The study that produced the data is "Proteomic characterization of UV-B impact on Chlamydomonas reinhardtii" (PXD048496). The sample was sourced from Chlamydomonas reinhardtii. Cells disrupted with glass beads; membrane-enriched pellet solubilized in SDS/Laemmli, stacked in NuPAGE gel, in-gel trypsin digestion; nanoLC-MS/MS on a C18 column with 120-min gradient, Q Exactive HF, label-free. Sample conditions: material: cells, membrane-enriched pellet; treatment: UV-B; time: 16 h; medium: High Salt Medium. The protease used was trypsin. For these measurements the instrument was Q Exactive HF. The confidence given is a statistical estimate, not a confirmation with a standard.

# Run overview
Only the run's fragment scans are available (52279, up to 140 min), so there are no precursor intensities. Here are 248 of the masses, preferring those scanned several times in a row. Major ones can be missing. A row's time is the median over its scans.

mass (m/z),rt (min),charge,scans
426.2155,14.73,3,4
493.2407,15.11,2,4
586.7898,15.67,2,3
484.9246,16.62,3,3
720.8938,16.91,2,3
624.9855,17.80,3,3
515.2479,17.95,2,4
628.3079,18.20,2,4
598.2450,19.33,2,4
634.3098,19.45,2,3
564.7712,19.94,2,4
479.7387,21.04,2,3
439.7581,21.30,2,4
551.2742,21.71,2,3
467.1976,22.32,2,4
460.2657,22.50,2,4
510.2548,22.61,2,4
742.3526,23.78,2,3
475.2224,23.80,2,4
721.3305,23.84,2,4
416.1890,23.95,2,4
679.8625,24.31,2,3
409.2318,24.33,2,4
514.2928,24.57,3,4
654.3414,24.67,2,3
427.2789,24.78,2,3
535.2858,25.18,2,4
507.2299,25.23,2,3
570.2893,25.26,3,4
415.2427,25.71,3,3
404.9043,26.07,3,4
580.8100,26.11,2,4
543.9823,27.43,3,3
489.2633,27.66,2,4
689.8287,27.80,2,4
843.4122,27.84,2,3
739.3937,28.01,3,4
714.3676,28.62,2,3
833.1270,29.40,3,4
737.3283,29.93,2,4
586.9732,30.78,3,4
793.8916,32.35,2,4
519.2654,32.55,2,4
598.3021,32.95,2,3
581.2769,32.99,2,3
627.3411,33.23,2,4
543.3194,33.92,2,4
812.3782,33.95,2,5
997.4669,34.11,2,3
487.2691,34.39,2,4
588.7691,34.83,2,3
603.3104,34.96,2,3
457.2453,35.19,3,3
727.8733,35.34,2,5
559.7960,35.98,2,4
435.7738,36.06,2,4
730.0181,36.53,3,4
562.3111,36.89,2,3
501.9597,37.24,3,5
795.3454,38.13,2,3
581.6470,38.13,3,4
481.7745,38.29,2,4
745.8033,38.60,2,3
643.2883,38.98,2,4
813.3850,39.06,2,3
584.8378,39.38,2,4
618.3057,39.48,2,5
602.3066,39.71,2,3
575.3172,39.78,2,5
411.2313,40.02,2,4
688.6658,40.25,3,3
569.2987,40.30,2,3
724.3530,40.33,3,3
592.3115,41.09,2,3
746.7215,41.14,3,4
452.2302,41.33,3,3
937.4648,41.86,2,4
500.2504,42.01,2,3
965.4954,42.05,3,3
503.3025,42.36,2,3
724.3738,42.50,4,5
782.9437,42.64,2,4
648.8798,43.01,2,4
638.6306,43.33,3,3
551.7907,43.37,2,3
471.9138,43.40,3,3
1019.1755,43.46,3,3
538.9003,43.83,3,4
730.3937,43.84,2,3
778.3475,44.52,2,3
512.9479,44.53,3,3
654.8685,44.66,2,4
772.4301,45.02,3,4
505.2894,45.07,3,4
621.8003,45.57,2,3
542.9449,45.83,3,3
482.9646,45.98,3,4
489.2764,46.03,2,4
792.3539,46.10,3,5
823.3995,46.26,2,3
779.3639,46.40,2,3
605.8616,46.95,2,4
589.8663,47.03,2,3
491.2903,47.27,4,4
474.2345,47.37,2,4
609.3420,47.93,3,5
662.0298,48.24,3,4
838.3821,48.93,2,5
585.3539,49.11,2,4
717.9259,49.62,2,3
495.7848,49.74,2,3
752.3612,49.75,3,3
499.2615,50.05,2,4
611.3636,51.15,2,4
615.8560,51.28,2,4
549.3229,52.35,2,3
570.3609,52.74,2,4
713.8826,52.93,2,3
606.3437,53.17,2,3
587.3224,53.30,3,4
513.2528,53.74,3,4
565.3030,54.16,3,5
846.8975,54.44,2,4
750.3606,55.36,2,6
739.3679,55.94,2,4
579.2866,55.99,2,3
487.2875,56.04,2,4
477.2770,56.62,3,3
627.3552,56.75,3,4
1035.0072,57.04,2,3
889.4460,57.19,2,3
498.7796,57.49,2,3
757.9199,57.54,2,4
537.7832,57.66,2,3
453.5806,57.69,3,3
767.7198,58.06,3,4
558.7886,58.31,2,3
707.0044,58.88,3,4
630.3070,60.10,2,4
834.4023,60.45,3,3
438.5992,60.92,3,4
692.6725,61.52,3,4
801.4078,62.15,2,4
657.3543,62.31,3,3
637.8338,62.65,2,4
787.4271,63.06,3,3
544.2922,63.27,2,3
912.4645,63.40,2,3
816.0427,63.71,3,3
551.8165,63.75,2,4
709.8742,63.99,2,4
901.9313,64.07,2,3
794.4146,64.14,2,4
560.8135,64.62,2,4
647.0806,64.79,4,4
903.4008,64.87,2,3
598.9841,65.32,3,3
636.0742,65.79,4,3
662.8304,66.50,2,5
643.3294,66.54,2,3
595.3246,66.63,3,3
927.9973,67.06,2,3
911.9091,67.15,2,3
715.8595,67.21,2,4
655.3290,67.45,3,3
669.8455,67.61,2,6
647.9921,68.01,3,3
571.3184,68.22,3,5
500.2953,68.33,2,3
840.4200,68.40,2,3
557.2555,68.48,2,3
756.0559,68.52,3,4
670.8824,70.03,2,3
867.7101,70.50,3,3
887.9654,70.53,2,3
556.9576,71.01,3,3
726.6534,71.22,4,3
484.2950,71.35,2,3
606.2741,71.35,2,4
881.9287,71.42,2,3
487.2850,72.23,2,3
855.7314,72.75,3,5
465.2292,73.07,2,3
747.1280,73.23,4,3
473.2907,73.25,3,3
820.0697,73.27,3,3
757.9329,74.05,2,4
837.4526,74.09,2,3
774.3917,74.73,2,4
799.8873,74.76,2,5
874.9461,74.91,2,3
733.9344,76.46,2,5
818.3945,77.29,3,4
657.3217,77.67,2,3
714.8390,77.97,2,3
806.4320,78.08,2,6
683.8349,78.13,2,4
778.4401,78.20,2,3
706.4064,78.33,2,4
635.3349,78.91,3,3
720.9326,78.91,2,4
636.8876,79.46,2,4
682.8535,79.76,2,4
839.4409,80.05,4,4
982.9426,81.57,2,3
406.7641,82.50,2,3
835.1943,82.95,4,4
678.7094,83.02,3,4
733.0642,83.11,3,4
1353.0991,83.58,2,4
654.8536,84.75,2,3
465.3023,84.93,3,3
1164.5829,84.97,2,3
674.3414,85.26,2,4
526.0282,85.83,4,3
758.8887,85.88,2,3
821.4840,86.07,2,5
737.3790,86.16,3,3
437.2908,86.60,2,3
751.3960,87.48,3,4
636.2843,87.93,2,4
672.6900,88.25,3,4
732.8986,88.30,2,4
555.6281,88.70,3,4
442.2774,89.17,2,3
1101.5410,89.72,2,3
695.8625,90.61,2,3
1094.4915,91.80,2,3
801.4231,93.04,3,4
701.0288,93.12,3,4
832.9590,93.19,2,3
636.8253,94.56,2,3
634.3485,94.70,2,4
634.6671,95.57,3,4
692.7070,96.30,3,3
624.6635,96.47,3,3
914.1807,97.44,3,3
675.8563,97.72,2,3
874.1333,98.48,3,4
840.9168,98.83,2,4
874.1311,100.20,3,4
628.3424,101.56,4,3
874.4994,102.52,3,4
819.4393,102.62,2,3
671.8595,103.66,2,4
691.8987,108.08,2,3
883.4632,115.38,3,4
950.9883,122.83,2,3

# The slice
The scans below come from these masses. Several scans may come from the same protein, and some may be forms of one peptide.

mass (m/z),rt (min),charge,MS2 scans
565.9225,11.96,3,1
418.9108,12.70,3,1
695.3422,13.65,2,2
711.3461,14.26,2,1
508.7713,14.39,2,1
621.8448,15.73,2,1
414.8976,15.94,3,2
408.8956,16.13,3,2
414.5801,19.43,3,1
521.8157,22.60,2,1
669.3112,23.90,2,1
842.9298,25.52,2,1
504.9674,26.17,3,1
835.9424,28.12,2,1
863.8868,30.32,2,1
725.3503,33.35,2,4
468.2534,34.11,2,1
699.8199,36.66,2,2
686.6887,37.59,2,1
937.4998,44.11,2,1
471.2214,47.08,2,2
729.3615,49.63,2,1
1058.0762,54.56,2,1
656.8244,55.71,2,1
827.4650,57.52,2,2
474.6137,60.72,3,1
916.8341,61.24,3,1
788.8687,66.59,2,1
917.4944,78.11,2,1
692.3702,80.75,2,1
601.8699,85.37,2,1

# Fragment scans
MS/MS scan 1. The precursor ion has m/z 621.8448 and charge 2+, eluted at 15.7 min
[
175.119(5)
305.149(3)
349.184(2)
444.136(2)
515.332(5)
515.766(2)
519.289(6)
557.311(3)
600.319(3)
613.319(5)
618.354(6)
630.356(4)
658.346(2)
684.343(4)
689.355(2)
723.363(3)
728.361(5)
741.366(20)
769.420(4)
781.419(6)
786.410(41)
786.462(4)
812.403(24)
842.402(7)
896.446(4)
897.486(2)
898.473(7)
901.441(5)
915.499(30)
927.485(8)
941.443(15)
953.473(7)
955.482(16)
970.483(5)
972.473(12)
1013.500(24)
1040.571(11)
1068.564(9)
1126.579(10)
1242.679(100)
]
Plausible peptides: {"VLDERDNLIR": "firm"}
Protein: ATP synthase subunit b', chloroplastic (ATPF2, A8J785)
Assignments:
175.119,y1
515.332,y4
515.766,y8^2+
613.319,b5
630.356,y5
728.361,b6
769.420,y6-NH3
786.462,y6
842.402,b7
897.486,y7-H2O
898.473,y7-NH3
915.499,y7
927.485,a8
955.482,b8
1013.500,y8-NH3
1040.571,a9
1068.564,b9
1126.579,y9-NH3
1242.679,parent

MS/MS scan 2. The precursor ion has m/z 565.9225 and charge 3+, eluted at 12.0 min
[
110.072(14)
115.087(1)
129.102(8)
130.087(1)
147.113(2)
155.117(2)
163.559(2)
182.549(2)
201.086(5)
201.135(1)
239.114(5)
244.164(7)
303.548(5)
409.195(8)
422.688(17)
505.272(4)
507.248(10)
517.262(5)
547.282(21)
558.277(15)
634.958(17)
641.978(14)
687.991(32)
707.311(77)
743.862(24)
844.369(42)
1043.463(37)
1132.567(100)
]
Plausible peptides: {"HTGDLEGAAHC(cam)AETAR": "good"}
Protein: Uncharacterized protein (CHLRE_06g278225v5, A0A2K3DP68)
Assignments:
110.072,imm H
201.086,internal AE
239.114,b2
422.688,y7^2+
547.282,y5
707.311,y6
844.369,y7
1043.463,y10

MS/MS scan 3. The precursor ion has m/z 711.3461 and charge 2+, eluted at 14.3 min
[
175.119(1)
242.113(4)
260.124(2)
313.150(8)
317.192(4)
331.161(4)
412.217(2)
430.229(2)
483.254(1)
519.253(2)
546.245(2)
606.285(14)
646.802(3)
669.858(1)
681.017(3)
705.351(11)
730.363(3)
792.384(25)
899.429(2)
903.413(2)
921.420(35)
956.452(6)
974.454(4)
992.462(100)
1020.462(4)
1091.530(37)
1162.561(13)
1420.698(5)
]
Plausible peptides: {"SATAVAESVSSDAAR": "firm"}
Protein: Peptidase M50 domain-containing protein (CHLRE_03g206929v5, A0A2K3DZR6)
Assignments:
175.119,y1
242.113,b3-H2O
260.124,b3
313.150,b4-H2O
317.192,y3
331.161,b4
412.217,b5-H2O
430.229,b5
483.254,b6-H2O
519.253,y5
606.285,y6
705.351,y7
792.384,y8
903.413,y9-H2O
921.420,y9
974.454,y10-H2O
992.462,y10
1091.530,y11
1162.561,y12

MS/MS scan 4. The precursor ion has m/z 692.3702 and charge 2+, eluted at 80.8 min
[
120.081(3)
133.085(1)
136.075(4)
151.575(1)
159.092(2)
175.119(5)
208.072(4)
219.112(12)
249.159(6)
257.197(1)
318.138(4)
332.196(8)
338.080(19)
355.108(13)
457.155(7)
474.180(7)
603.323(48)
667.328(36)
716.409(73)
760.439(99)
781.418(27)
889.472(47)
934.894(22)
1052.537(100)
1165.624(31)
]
Plausible peptides: {"FALYEPVEFIR": "firm"}
Protein: D-lactate dehydrogenase (cytochrome) (CHLRE_06g288700v5, A8J2E9)
Assignments:
120.081,imm F
136.075,imm Y
175.119,y1
219.112,b2
332.196,b3
760.439,y6
889.472,y7
1052.537,y8
1165.624,y9

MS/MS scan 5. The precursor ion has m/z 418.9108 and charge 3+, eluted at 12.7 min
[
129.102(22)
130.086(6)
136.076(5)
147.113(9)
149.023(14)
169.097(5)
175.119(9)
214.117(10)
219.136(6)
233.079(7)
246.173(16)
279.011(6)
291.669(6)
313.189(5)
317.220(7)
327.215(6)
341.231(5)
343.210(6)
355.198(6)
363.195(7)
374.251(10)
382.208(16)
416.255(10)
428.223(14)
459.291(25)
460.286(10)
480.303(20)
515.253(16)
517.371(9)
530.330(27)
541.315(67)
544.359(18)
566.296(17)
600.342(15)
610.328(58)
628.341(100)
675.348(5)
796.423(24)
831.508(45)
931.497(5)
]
Plausible peptides: {"LGRVDSPAAAAVK": "firm"}
Protein: Plant heme peroxidase family profile domain-containing protein (CHLRE_05g233900v5, A8JG56)
Assignments:
129.102,y1-H2O
130.086,y1-NH3
147.113,y1
169.097,internal PA
214.117,internal AAA
313.189,internal AAAV
317.220,y3
327.215,b3
363.195,b7^2+
382.208,internal PAAAA
428.223,internal GRVD
459.291,y5
530.330,y6
541.315,b5
600.342,a6
610.328,b6-H2O
628.341,b6
796.423,b8

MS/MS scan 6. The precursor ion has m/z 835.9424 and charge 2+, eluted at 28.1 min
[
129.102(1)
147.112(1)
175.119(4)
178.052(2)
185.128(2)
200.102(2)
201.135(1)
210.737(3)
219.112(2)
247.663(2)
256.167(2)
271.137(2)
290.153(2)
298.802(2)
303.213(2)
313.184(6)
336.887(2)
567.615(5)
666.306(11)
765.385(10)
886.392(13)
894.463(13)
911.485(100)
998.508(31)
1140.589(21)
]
Plausible peptides: {"LAQAFAASPPENEVVK": "good"}
Protein: Uncharacterized protein (CHLRE_06g278225v5, A0A2K3DP68)
Assignments:
129.102,y1-H2O
147.112,y1
185.128,b2
200.102,internal AQ
219.112,internal AF
271.137,internal AQA
313.184,b3
666.306,internal PPENEV
894.463,y8-NH3
911.485,y8
998.508,y9
1140.589,y11

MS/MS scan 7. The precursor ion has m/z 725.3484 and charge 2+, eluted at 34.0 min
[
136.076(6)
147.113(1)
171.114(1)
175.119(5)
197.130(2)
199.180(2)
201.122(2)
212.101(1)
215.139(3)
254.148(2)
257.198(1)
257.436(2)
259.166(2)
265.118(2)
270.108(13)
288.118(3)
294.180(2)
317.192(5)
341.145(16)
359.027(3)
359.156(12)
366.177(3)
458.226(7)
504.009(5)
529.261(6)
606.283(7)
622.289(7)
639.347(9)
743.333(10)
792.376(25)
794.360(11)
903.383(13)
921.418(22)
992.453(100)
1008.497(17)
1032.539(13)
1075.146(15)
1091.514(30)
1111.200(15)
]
Against scan 3, this peptide measures about 28.00 Da heavier. The peaks in common include scan 3's y1, y3, y6, y8, y9, y10 and y11. Moved by the same mass: that scan's b4 to 359.156, b5 to 458.226.
Plausible peptides: {"(fo)-SATAVAESVSSDAAR": "good"}
Protein: Peptidase M50 domain-containing protein (CHLRE_03g206929v5, A0A2K3DZR6)
Assignments:
171.114,internal AV
175.119,y1
270.108,b3-H2O
288.118,b3
317.192,y3
341.145,b4-H2O
359.156,b4
458.226,b5
529.261,b6
606.283,y6
792.376,y8
921.418,y9
992.453,y10
1091.514,y11

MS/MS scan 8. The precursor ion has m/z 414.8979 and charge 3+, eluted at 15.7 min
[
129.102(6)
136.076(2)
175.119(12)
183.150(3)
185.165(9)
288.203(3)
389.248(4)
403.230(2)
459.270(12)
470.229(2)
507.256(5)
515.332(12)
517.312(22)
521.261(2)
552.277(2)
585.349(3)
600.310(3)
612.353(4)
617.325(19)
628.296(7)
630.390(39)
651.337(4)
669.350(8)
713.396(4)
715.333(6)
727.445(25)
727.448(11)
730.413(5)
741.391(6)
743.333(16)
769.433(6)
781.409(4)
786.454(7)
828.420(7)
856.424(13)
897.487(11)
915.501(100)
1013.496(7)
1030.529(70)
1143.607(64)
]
The same neutral mass as scan 1, at another charge and at about the same time. Recurring here: that scan's y1, y4, y6 and y7.
Plausible peptides: {"VLDERDNLIR": "firm"}
Protein: ATP synthase subunit b', chloroplastic (ATPF2, A8J785)
Assignments:
175.119,y1
185.165,a2
288.203,y2
507.256,y8-NH3^2+
515.332,y4
612.353,y5-H2O
769.433,y6-NH3
786.454,y6
897.487,y7-H2O
915.501,y7
1013.496,y8-NH3
1030.529,y8
1143.607,y9

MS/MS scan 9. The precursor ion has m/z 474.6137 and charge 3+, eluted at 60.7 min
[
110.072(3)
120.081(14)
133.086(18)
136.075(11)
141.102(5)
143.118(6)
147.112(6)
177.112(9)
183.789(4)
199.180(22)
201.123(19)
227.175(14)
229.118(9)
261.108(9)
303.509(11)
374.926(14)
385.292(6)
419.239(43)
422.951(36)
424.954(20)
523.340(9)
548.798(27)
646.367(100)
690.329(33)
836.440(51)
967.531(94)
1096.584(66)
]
Plausible peptides: {"LLVEAGLGHLPFR": "good"}
Protein: Uridine kinase (CHLRE_16g681850v5, A0A2K3CV13)
Assignments:
110.072,imm H
120.081,imm F
199.180,a2
201.123,internal VE-CO
227.175,b2
229.118,internal VE
419.239,y3
548.798,y10^2+
1096.584,y10

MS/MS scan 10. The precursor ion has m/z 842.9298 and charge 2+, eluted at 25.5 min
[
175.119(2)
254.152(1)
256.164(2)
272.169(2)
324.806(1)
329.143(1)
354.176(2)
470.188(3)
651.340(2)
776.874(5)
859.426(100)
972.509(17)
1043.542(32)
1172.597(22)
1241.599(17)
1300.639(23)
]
Plausible peptides: {"AALEGAEALPGSASEGVR": "good"}
Protein: Uncharacterized protein (CHLRE_03g189605v5, A0A2K3DY83)
Assignments:
175.119,y1
256.164,b3
329.143,internal GAEA
859.426,y9
972.509,y10
1043.542,y11
1172.597,y12
1300.639,y14

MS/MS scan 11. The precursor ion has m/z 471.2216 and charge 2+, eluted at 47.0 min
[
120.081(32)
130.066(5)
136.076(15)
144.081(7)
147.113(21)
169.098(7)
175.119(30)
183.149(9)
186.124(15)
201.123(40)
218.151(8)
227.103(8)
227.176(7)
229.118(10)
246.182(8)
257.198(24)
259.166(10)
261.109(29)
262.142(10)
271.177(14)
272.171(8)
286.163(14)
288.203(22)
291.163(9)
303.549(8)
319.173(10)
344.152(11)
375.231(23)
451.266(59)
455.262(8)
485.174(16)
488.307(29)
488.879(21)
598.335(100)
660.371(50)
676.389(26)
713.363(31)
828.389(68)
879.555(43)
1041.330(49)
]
Plausible peptides: {"(ac)-ADDFYLR": "firm"}
Protein: Uncharacterized protein (CHLRE_09g392692v5, A8J073)
Assignments:
120.081,imm F
136.076,imm Y
175.119,y1
271.177,y2-NH3
288.203,y2
451.266,y3
598.335,y4
713.363,y5
828.389,y6

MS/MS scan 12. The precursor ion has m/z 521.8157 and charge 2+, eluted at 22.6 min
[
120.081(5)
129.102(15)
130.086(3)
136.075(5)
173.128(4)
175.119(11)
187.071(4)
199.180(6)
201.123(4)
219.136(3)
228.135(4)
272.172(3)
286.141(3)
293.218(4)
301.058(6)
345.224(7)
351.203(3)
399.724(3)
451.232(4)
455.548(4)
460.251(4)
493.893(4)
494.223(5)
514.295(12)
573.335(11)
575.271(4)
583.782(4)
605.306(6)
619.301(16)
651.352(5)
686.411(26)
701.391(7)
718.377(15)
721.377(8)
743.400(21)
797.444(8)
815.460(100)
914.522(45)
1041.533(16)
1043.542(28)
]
Plausible peptides: {"KVELLDAVR": "firm"}
Protein: Aldehyde dehydrogenase domain-containing protein (CHLRE_12g501050v5, A0A2K3D385)
Assignments:
175.119,y1
187.071,internal DA
286.141,internal DAV
345.224,y3
399.724,y7-NH3^2+
460.251,y4
573.335,y5
797.444,y7-H2O
815.460,y7
914.522,y8

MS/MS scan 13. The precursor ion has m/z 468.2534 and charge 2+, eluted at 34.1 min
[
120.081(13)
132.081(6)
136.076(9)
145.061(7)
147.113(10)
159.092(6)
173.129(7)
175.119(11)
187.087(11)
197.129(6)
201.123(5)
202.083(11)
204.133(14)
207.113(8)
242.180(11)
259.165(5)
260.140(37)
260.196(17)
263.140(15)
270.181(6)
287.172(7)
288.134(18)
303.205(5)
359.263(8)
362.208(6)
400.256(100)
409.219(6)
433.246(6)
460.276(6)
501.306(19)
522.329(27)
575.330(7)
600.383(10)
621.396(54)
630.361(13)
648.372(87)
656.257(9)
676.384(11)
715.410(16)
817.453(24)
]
Plausible peptides: {"TWFTPVGK": "firm"}
Protein: ATP synthase subunit b', chloroplastic (ATPF2, A8J785)
Assignments:
120.081,imm F
147.113,y1
159.092,imm W
197.129,internal PV
204.133,y2
260.140,a2
288.134,b2
303.205,y3
400.256,y4
409.219,y7-NH3^2+
501.306,y5
630.361,y6-H2O
648.372,y6
Probable co-eluting peptide: SGGLVYVLK [z=2] - b2 145.061, b3 202.083, y2 260.196, y3 359.263, y4 522.329, y5 621.396

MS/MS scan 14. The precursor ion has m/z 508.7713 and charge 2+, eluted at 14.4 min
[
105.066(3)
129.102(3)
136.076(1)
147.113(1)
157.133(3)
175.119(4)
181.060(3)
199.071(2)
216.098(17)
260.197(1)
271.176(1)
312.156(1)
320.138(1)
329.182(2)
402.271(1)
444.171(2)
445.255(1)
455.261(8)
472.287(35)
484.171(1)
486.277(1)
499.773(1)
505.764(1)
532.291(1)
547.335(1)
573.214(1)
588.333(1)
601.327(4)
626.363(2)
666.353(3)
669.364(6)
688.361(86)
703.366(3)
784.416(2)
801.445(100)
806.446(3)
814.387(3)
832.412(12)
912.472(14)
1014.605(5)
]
Plausible peptides: {"SQISEPSLR": "firm"}
Protein: D-lactate dehydrogenase (cytochrome) (CHLRE_06g288700v5, A8J2E9)
Assignments:
175.119,y1
199.071,b2-NH3
216.098,b2
271.176,y2-NH3
312.156,b3-NH3
329.182,b3
455.261,y4-NH3
472.287,y4
601.327,y5
688.361,y6
784.416,y7-NH3
801.445,y7
912.472,y8-NH3

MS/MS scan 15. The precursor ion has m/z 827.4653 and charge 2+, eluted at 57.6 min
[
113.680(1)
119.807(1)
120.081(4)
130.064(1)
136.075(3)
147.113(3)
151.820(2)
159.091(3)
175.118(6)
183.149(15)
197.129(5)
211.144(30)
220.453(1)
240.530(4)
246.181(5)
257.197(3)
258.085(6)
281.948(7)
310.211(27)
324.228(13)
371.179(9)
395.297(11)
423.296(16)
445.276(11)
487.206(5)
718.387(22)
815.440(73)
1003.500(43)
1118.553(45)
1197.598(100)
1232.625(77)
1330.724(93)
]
Plausible peptides: {"IPIVIDTSPC(cam)LAQVK": "firm"}
Protein: D-lactate dehydrogenase (cytochrome) (CHLRE_06g288700v5, A8J2E9)
Assignments:
147.113,y1
183.149,a2
211.144,b2
246.181,y2
310.211,internal PIV
324.228,b3
423.296,b4
445.276,y4
718.387,y6
815.440,y7
1118.553,y10

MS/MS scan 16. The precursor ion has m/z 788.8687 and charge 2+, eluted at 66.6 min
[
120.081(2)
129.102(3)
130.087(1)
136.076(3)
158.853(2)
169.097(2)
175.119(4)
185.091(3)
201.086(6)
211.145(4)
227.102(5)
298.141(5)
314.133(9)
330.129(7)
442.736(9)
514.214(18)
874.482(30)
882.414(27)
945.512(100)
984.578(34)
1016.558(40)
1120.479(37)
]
Plausible peptides: {"GC(cam)DPMAAALLIEC(cam)R": "good"}
Protein: D-lactate dehydrogenase (cytochrome) (CHLRE_06g288700v5, A8J2E9)
Assignments:
175.119,y1
874.482,y7
945.512,y8
1016.558,y9

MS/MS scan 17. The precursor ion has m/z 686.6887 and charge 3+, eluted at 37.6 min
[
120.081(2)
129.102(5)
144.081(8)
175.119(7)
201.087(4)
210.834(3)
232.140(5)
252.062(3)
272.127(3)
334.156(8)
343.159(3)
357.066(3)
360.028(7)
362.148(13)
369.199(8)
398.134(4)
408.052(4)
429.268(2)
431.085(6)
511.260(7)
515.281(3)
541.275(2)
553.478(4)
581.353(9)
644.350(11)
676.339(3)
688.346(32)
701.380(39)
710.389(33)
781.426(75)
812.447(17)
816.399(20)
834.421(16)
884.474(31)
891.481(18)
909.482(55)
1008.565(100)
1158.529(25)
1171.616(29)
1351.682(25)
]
Plausible peptides: {"AEAAIKEVVTTEDGPLC(cam)VR": "good"}
Protein: Plant heme peroxidase family profile domain-containing protein (CHLRE_05g233900v5, A8JG56)
Assignments:
175.119,y1
201.087,b2
272.127,b3
343.159,b4
644.350,y5
701.380,y6
812.447,b8
816.399,y7

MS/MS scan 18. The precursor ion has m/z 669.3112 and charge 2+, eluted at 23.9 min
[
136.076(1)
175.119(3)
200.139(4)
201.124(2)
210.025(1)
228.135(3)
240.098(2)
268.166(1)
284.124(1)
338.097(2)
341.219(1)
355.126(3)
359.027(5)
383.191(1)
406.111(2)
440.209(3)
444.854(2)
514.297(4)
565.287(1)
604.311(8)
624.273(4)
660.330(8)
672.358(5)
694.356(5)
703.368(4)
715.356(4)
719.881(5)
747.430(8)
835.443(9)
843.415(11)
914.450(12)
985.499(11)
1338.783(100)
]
Plausible peptides: no confident match

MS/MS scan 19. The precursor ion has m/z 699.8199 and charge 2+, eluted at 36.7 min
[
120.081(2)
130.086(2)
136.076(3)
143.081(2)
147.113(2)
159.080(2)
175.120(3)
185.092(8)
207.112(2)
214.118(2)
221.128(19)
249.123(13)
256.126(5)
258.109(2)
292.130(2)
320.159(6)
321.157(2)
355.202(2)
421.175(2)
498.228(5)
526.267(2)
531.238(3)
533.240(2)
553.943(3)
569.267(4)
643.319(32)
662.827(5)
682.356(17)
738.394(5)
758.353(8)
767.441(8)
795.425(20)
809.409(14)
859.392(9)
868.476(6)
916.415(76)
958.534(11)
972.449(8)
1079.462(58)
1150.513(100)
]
Plausible peptides: {"TFAYGTDASFYR": "firm"}
Protein: D-lactate dehydrogenase (cytochrome) (CHLRE_06g288700v5, A8J2E9)
Assignments:
120.081,imm F
136.076,imm Y
175.120,y1
221.128,a2
249.123,b2
292.130,internal AYG
320.159,b3
321.157,y2-NH3
531.238,y9-H2O^2+
643.319,y5
758.353,y6
859.392,y7
916.415,y8
1150.513,y10

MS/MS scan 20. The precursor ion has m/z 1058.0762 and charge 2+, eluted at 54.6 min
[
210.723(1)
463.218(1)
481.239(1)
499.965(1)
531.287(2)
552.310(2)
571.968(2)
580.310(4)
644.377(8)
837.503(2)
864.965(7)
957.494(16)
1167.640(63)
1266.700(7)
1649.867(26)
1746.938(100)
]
Plausible peptides: {"ISPAPPGAGTVPIPTDLPTSAR": "good"}
Protein: Uncharacterized protein (CHLRE_07g339050v5, A8ITH3)
Assignments:
481.239,internal PPGAGT
531.287,y5
644.377,y6
864.965,y18-H2O^2+
957.494,y9
1167.640,y11
1266.700,y12
1649.867,y17
1746.938,y18

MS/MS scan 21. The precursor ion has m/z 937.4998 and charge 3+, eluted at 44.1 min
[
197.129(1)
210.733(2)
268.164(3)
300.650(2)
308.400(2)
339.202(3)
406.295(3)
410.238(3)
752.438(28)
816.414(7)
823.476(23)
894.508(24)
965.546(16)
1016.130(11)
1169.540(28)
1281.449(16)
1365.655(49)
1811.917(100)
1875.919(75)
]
Plausible peptides: {"NSTPSRDTAPAAPVPVAAAAAAAPAAAAVPR": "tentative"}
Protein: Uncharacterized protein (CHLRE_07g339050v5, A8ITH3), if the peptide is right
Assignments:
197.129,internal PV
268.164,internal APV
339.202,internal AAPV
410.238,internal PVAAA
752.438,y8
823.476,y9
894.508,y10
965.546,y11
1169.540,b12
1365.655,b14

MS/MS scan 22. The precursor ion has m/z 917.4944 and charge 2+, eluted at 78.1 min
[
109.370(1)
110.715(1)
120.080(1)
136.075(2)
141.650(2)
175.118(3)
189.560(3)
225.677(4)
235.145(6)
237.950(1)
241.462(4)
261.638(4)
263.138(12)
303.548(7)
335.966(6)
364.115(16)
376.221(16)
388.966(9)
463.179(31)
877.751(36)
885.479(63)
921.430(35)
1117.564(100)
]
Plausible peptides: {"YVLLLDPVLGTGNTAC(cam)K": "good"}
Protein: Uridine kinase (CHLRE_16g681850v5, A0A2K3CV13)
Assignments:
136.075,imm Y
235.145,a2
263.138,b2
376.221,b3
921.430,y9
1117.564,y11

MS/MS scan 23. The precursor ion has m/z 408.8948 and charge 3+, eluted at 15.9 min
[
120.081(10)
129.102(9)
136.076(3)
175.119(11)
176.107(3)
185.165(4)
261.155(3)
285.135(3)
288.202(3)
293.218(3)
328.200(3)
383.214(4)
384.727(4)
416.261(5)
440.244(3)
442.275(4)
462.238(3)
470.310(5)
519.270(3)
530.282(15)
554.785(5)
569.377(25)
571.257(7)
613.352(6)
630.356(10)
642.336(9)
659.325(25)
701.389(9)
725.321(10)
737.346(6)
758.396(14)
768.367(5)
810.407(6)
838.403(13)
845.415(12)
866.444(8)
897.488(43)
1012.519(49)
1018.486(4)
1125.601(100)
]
Compared with scan 8, this peptide measures about 18.01 Da lighter. Shared peaks include scan 8's y1 and y2. Moved by the same mass: scan 8's y7 to 897.488, y8 to 1012.519, y9 to 1125.601.
Plausible peptides: {"VLDERD(-h2o)NLIR": "tentative", "VLDE(-h2o)RDNLIR": "speculative", "VLD(-h2o)ERDNLIR": "speculative"}
The peaks do not settle the modification site.
Protein: ATP synthase subunit b', chloroplastic (ATPF2, A8J785)
Assignments for the leading candidate:
175.119,y1
185.165,a2
288.202,y2
384.727,y6^2+
440.244,y7-H2O^2+
554.785,y9-NH3^2+
897.488,y7
1012.519,y8
1125.601,y9

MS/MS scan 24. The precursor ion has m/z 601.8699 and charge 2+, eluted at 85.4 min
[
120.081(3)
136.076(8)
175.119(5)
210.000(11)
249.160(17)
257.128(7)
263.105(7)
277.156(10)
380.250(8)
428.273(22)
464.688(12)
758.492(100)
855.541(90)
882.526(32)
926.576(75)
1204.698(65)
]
Plausible peptides: {"YLAPPFIILR": "good"}
Protein: Methylthioribose-1-phosphate isomerase (CHLRE_16g673550v5, A0A2K3CVJ1)
Assignments:
120.081,imm F
136.076,imm Y
175.119,y1
249.160,a2
277.156,b2
428.273,y7^2+
758.492,y6
855.541,y7
926.576,y8

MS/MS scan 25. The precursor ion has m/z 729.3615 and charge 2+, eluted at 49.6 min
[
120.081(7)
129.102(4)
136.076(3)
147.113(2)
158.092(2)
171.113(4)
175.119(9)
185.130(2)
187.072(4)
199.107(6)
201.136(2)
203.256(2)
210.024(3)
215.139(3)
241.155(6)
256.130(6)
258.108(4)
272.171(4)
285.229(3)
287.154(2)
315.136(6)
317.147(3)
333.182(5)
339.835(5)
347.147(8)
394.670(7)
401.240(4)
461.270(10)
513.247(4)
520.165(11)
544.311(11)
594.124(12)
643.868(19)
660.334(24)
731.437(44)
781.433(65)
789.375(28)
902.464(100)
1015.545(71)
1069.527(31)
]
Plausible peptides: {"DAQQLLEAAEVDR": "good"}
Protein: 5'-nucleotidase (CHLRE_10g456900v5, A0A2K3DBK2)
Assignments:
158.092,y1-NH3
175.119,y1
187.072,b2
315.136,b3
660.334,y6
789.375,y7
902.464,y8
1015.545,y9
1069.527,b10

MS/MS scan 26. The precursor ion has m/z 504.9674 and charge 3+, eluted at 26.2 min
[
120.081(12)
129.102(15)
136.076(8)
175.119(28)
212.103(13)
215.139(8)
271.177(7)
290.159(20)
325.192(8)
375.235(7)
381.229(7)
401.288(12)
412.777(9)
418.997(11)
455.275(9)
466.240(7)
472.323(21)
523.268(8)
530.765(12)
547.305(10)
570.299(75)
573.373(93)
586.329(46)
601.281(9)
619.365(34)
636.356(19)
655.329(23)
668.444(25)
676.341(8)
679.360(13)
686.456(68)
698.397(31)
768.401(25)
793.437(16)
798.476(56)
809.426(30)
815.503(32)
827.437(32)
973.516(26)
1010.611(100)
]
Plausible peptides: {"RVQADKELTALIR": "firm"}
Protein: D-lactate dehydrogenase (cytochrome) (CHLRE_06g288700v5, A8J2E9)
Assignments:
120.081,b2-NH3^2+
175.119,y1
215.139,internal LT
271.177,y2-NH3
401.288,y3
455.275,b4
472.323,y4
570.299,b5
573.373,y5
668.444,y6-H2O
686.456,y6
698.397,b6
798.476,y7-NH3
809.426,b7-H2O
815.503,y7
827.437,b7

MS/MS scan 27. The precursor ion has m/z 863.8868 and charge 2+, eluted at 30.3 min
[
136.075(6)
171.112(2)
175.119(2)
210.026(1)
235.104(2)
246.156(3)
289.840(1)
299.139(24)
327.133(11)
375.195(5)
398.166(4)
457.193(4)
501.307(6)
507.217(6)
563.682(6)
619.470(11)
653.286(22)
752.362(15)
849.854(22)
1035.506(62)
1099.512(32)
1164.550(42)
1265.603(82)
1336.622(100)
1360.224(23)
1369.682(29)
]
Plausible peptides: {"YYATESM(ox)LVYDEAR": "firm"}
Protein: Divinyl chlorophyllide a 8-vinyl-reductase, chloroplastic (CHLRE_01g042800v5, A8HMQ3)
Assignments:
136.075,imm Y
175.119,y1
246.156,y2
299.139,a2
327.133,b2
375.195,y3
398.166,b3
653.286,y5
752.362,y6
1035.506,y9-CH4SO
1099.512,y9
1164.550,y10-CH4SO
1265.603,y11-CH4SO

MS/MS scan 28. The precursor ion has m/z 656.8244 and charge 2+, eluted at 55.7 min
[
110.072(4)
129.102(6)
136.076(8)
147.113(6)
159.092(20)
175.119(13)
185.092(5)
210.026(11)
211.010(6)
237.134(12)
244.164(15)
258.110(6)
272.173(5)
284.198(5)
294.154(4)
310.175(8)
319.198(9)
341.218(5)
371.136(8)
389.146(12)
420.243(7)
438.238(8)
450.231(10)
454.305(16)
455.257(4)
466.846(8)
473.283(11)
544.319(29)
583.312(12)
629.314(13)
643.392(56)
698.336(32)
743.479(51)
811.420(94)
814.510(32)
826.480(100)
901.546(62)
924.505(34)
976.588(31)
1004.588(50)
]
Plausible peptides: {"DSWLIDYTATK": "firm"}
Protein: Divinyl chlorophyllide a 8-vinyl-reductase, chloroplastic (CHLRE_01g042800v5, A8HMQ3)
Assignments:
129.102,y1-H2O
136.076,imm Y
147.113,y1
159.092,imm W
319.198,y3
371.136,b3-H2O
389.146,b3
420.243,y4
583.312,y5
698.336,y6
811.420,y7
924.505,y8

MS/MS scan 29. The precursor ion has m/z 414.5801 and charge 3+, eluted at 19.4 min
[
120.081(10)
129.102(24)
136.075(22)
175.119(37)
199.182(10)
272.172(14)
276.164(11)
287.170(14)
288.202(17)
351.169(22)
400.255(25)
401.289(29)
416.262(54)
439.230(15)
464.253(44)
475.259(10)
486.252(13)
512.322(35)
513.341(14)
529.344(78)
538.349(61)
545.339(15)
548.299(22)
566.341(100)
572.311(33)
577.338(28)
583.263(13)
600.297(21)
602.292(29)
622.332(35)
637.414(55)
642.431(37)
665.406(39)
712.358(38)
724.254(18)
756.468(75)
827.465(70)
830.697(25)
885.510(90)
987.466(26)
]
Plausible peptides: {"IDKENIQILR": "firm"}
Protein: Uncharacterized protein (CHLRE_06g278225v5, A0A2K3DP68)
Assignments:
175.119,y1
288.202,y2
401.289,y3
486.252,b4
512.322,y4-NH3
529.344,y4
583.263,b5-NH3
600.297,b5
642.431,y5
756.468,y6
885.510,y7
Probable co-eluting peptide: ALRPGAVILM(ox)GK [z=3] - y3 351.169, y4 464.253, b6 566.341, y5 577.338, b7 665.406

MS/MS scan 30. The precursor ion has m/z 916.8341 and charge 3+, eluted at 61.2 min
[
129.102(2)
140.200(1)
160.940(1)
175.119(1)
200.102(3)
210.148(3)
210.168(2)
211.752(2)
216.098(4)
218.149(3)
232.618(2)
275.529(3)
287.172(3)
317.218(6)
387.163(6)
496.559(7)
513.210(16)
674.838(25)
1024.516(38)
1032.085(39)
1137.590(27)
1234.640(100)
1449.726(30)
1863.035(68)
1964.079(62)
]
Plausible peptides: {"TGGVNGSIVTPEALARPENAGLEVVVAK": "tentative"}
Protein: Plant heme peroxidase family profile domain-containing protein (CHLRE_05g233900v5, A8JG56), if the peptide is right
Assignments:
129.102,y1-H2O
216.098,b3
218.149,y2
317.218,y3
1032.085,y20^2+
1863.035,y18
1964.079,y19

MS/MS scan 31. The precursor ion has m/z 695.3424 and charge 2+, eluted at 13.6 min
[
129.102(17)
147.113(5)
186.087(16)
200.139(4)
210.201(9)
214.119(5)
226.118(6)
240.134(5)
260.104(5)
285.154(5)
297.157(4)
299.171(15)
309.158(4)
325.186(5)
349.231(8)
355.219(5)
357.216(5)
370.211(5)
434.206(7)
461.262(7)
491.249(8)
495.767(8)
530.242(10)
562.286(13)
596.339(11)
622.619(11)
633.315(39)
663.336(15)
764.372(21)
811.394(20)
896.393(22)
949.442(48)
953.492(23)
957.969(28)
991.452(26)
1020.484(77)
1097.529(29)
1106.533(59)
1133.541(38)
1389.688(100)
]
Plausible peptides: {"ANLAAGQMAAAGSEK": "firm"}
Protein: Uncharacterized protein (CHLRE_03g199759v5, A8JBN8)
Assignments:
129.102,y1-H2O
147.113,y1
186.087,b2
214.119,internal AAA
299.171,b3
370.211,b4
491.249,y5
562.286,y6
633.315,y7
764.372,y8
949.442,y10
1020.484,y11
1389.688,parent

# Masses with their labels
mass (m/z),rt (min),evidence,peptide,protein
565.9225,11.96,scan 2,HTGDLEGAAHC(cam)AETAR,Uncharacterized protein (A0A2K3DP68)
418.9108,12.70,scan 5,LGRVDSPAAAAVK,Plant heme peroxidase family profile domain-containing protein (A8JG56)
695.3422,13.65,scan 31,ANLAAGQMAAAGSEK,Uncharacterized protein (A8JBN8)
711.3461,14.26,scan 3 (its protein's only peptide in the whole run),SATAVAESVSSDAAR,Peptidase M50 domain-containing protein (A0A2K3DZR6) (rests on one peptide)
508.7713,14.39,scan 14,SQISEPSLR,D-lactate dehydrogenase (cytochrome) (A8J2E9)
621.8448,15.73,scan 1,VLDERDNLIR,ATPF2
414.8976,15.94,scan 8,VLDERDNLIR,ATPF2
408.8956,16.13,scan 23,VLDERD(-h2o)NLIR (site uncertain),ATPF2
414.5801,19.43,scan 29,IDKENIQILR,Uncharacterized protein (A0A2K3DP68)
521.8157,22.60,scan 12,KVELLDAVR,Aldehyde dehydrogenase domain-containing protein (A0A2K3D385)
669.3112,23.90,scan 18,not assigned,-
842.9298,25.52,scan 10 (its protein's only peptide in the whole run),AALEGAEALPGSASEGVR,Uncharacterized protein (A0A2K3DY83) (rests on one peptide)
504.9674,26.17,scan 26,RVQADKELTALIR,D-lactate dehydrogenase (cytochrome) (A8J2E9)
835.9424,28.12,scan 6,LAQAFAASPPENEVVK,Uncharacterized protein (A0A2K3DP68)
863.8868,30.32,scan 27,YYATESM(ox)LVYDEAR,"Divinyl chlorophyllide a 8-vinyl-reductase, chloroplastic (A8HMQ3)"
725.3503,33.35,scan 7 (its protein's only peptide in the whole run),(fo)-SATAVAESVSSDAAR,Peptidase M50 domain-containing protein (A0A2K3DZR6) (rests on one peptide)
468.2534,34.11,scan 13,TWFTPVGK,ATPF2
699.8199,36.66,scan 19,TFAYGTDASFYR,D-lactate dehydrogenase (cytochrome) (A8J2E9)
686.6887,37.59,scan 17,AEAAIKEVVTTEDGPLC(cam)VR,Plant heme peroxidase family profile domain-containing protein (A8JG56)
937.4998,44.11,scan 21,NSTPSRDTAPAAPVPVAAAAAAAPAAAAVPR (uncertain),"Uncharacterized protein (A8ITH3), if the peptide is right"
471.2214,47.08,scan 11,(ac)-ADDFYLR,Uncharacterized protein (A8J073)
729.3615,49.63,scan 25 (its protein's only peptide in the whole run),DAQQLLEAAEVDR,5'-nucleotidase (A0A2K3DBK2) (rests on one peptide)
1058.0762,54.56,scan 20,ISPAPPGAGTVPIPTDLPTSAR,Uncharacterized protein (A8ITH3)
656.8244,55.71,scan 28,DSWLIDYTATK,"Divinyl chlorophyllide a 8-vinyl-reductase, chloroplastic (A8HMQ3)"
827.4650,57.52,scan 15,IPIVIDTSPC(cam)LAQVK,D-lactate dehydrogenase (cytochrome) (A8J2E9)
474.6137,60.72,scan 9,LLVEAGLGHLPFR,Uridine kinase (A0A2K3CV13)
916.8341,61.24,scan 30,TGGVNGSIVTPEALARPENAGLEVVVAK (uncertain),"Plant heme peroxidase family profile domain-containing protein (A8JG56), if the peptide is right"
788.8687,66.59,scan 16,GC(cam)DPMAAALLIEC(cam)R,D-lactate dehydrogenase (cytochrome) (A8J2E9)
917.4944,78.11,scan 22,YVLLLDPVLGTGNTAC(cam)K,Uridine kinase (A0A2K3CV13)
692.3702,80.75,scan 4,FALYEPVEFIR,D-lactate dehydrogenase (cytochrome) (A8J2E9)
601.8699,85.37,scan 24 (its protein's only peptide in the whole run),YLAPPFIILR,Methylthioribose-1-phosphate isomerase (A0A2K3CVJ1) (rests on one peptide)

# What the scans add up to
- Scans 1, 8, 13 and 23: 2 peptides of ATP synthase subunit b', chloroplastic (ATPF2, A8J785). These scans cover residues 91-108 of its 209 residues.
- Scans 2, 6 and 29: 3 peptides of Uncharacterized protein (CHLRE_06g278225v5, A0A2K3DP68). These scans cover residues 117-126, 448-463 and 759-774 of its 918 residues.
- Scans 4, 14, 15, 16, 19 and 26: 6 peptides of D-lactate dehydrogenase (cytochrome) (CHLRE_06g288700v5, A8J2E9). These scans cover residues 132-143, 319-331, 442-455 and 937-971 of its 1095 residues.
- Scans 5 and 17: 2 peptides of Plant heme peroxidase family profile domain-containing protein (CHLRE_05g233900v5, A8JG56). These scans cover residues 89-107 and 217-229 of its 347 residues. Scan 30 may belong here too.
- Scans 9 and 22: 2 peptides of Uridine kinase (CHLRE_16g681850v5, A0A2K3CV13). These scans cover residues 287-299 and 372-388 of its 455 residues.
- Scans 27 and 28: 2 peptides of Divinyl chlorophyllide a 8-vinyl-reductase, chloroplastic (CHLRE_01g042800v5, A8HMQ3). These scans cover residues 175-185 and 360-373 of its 415 residues.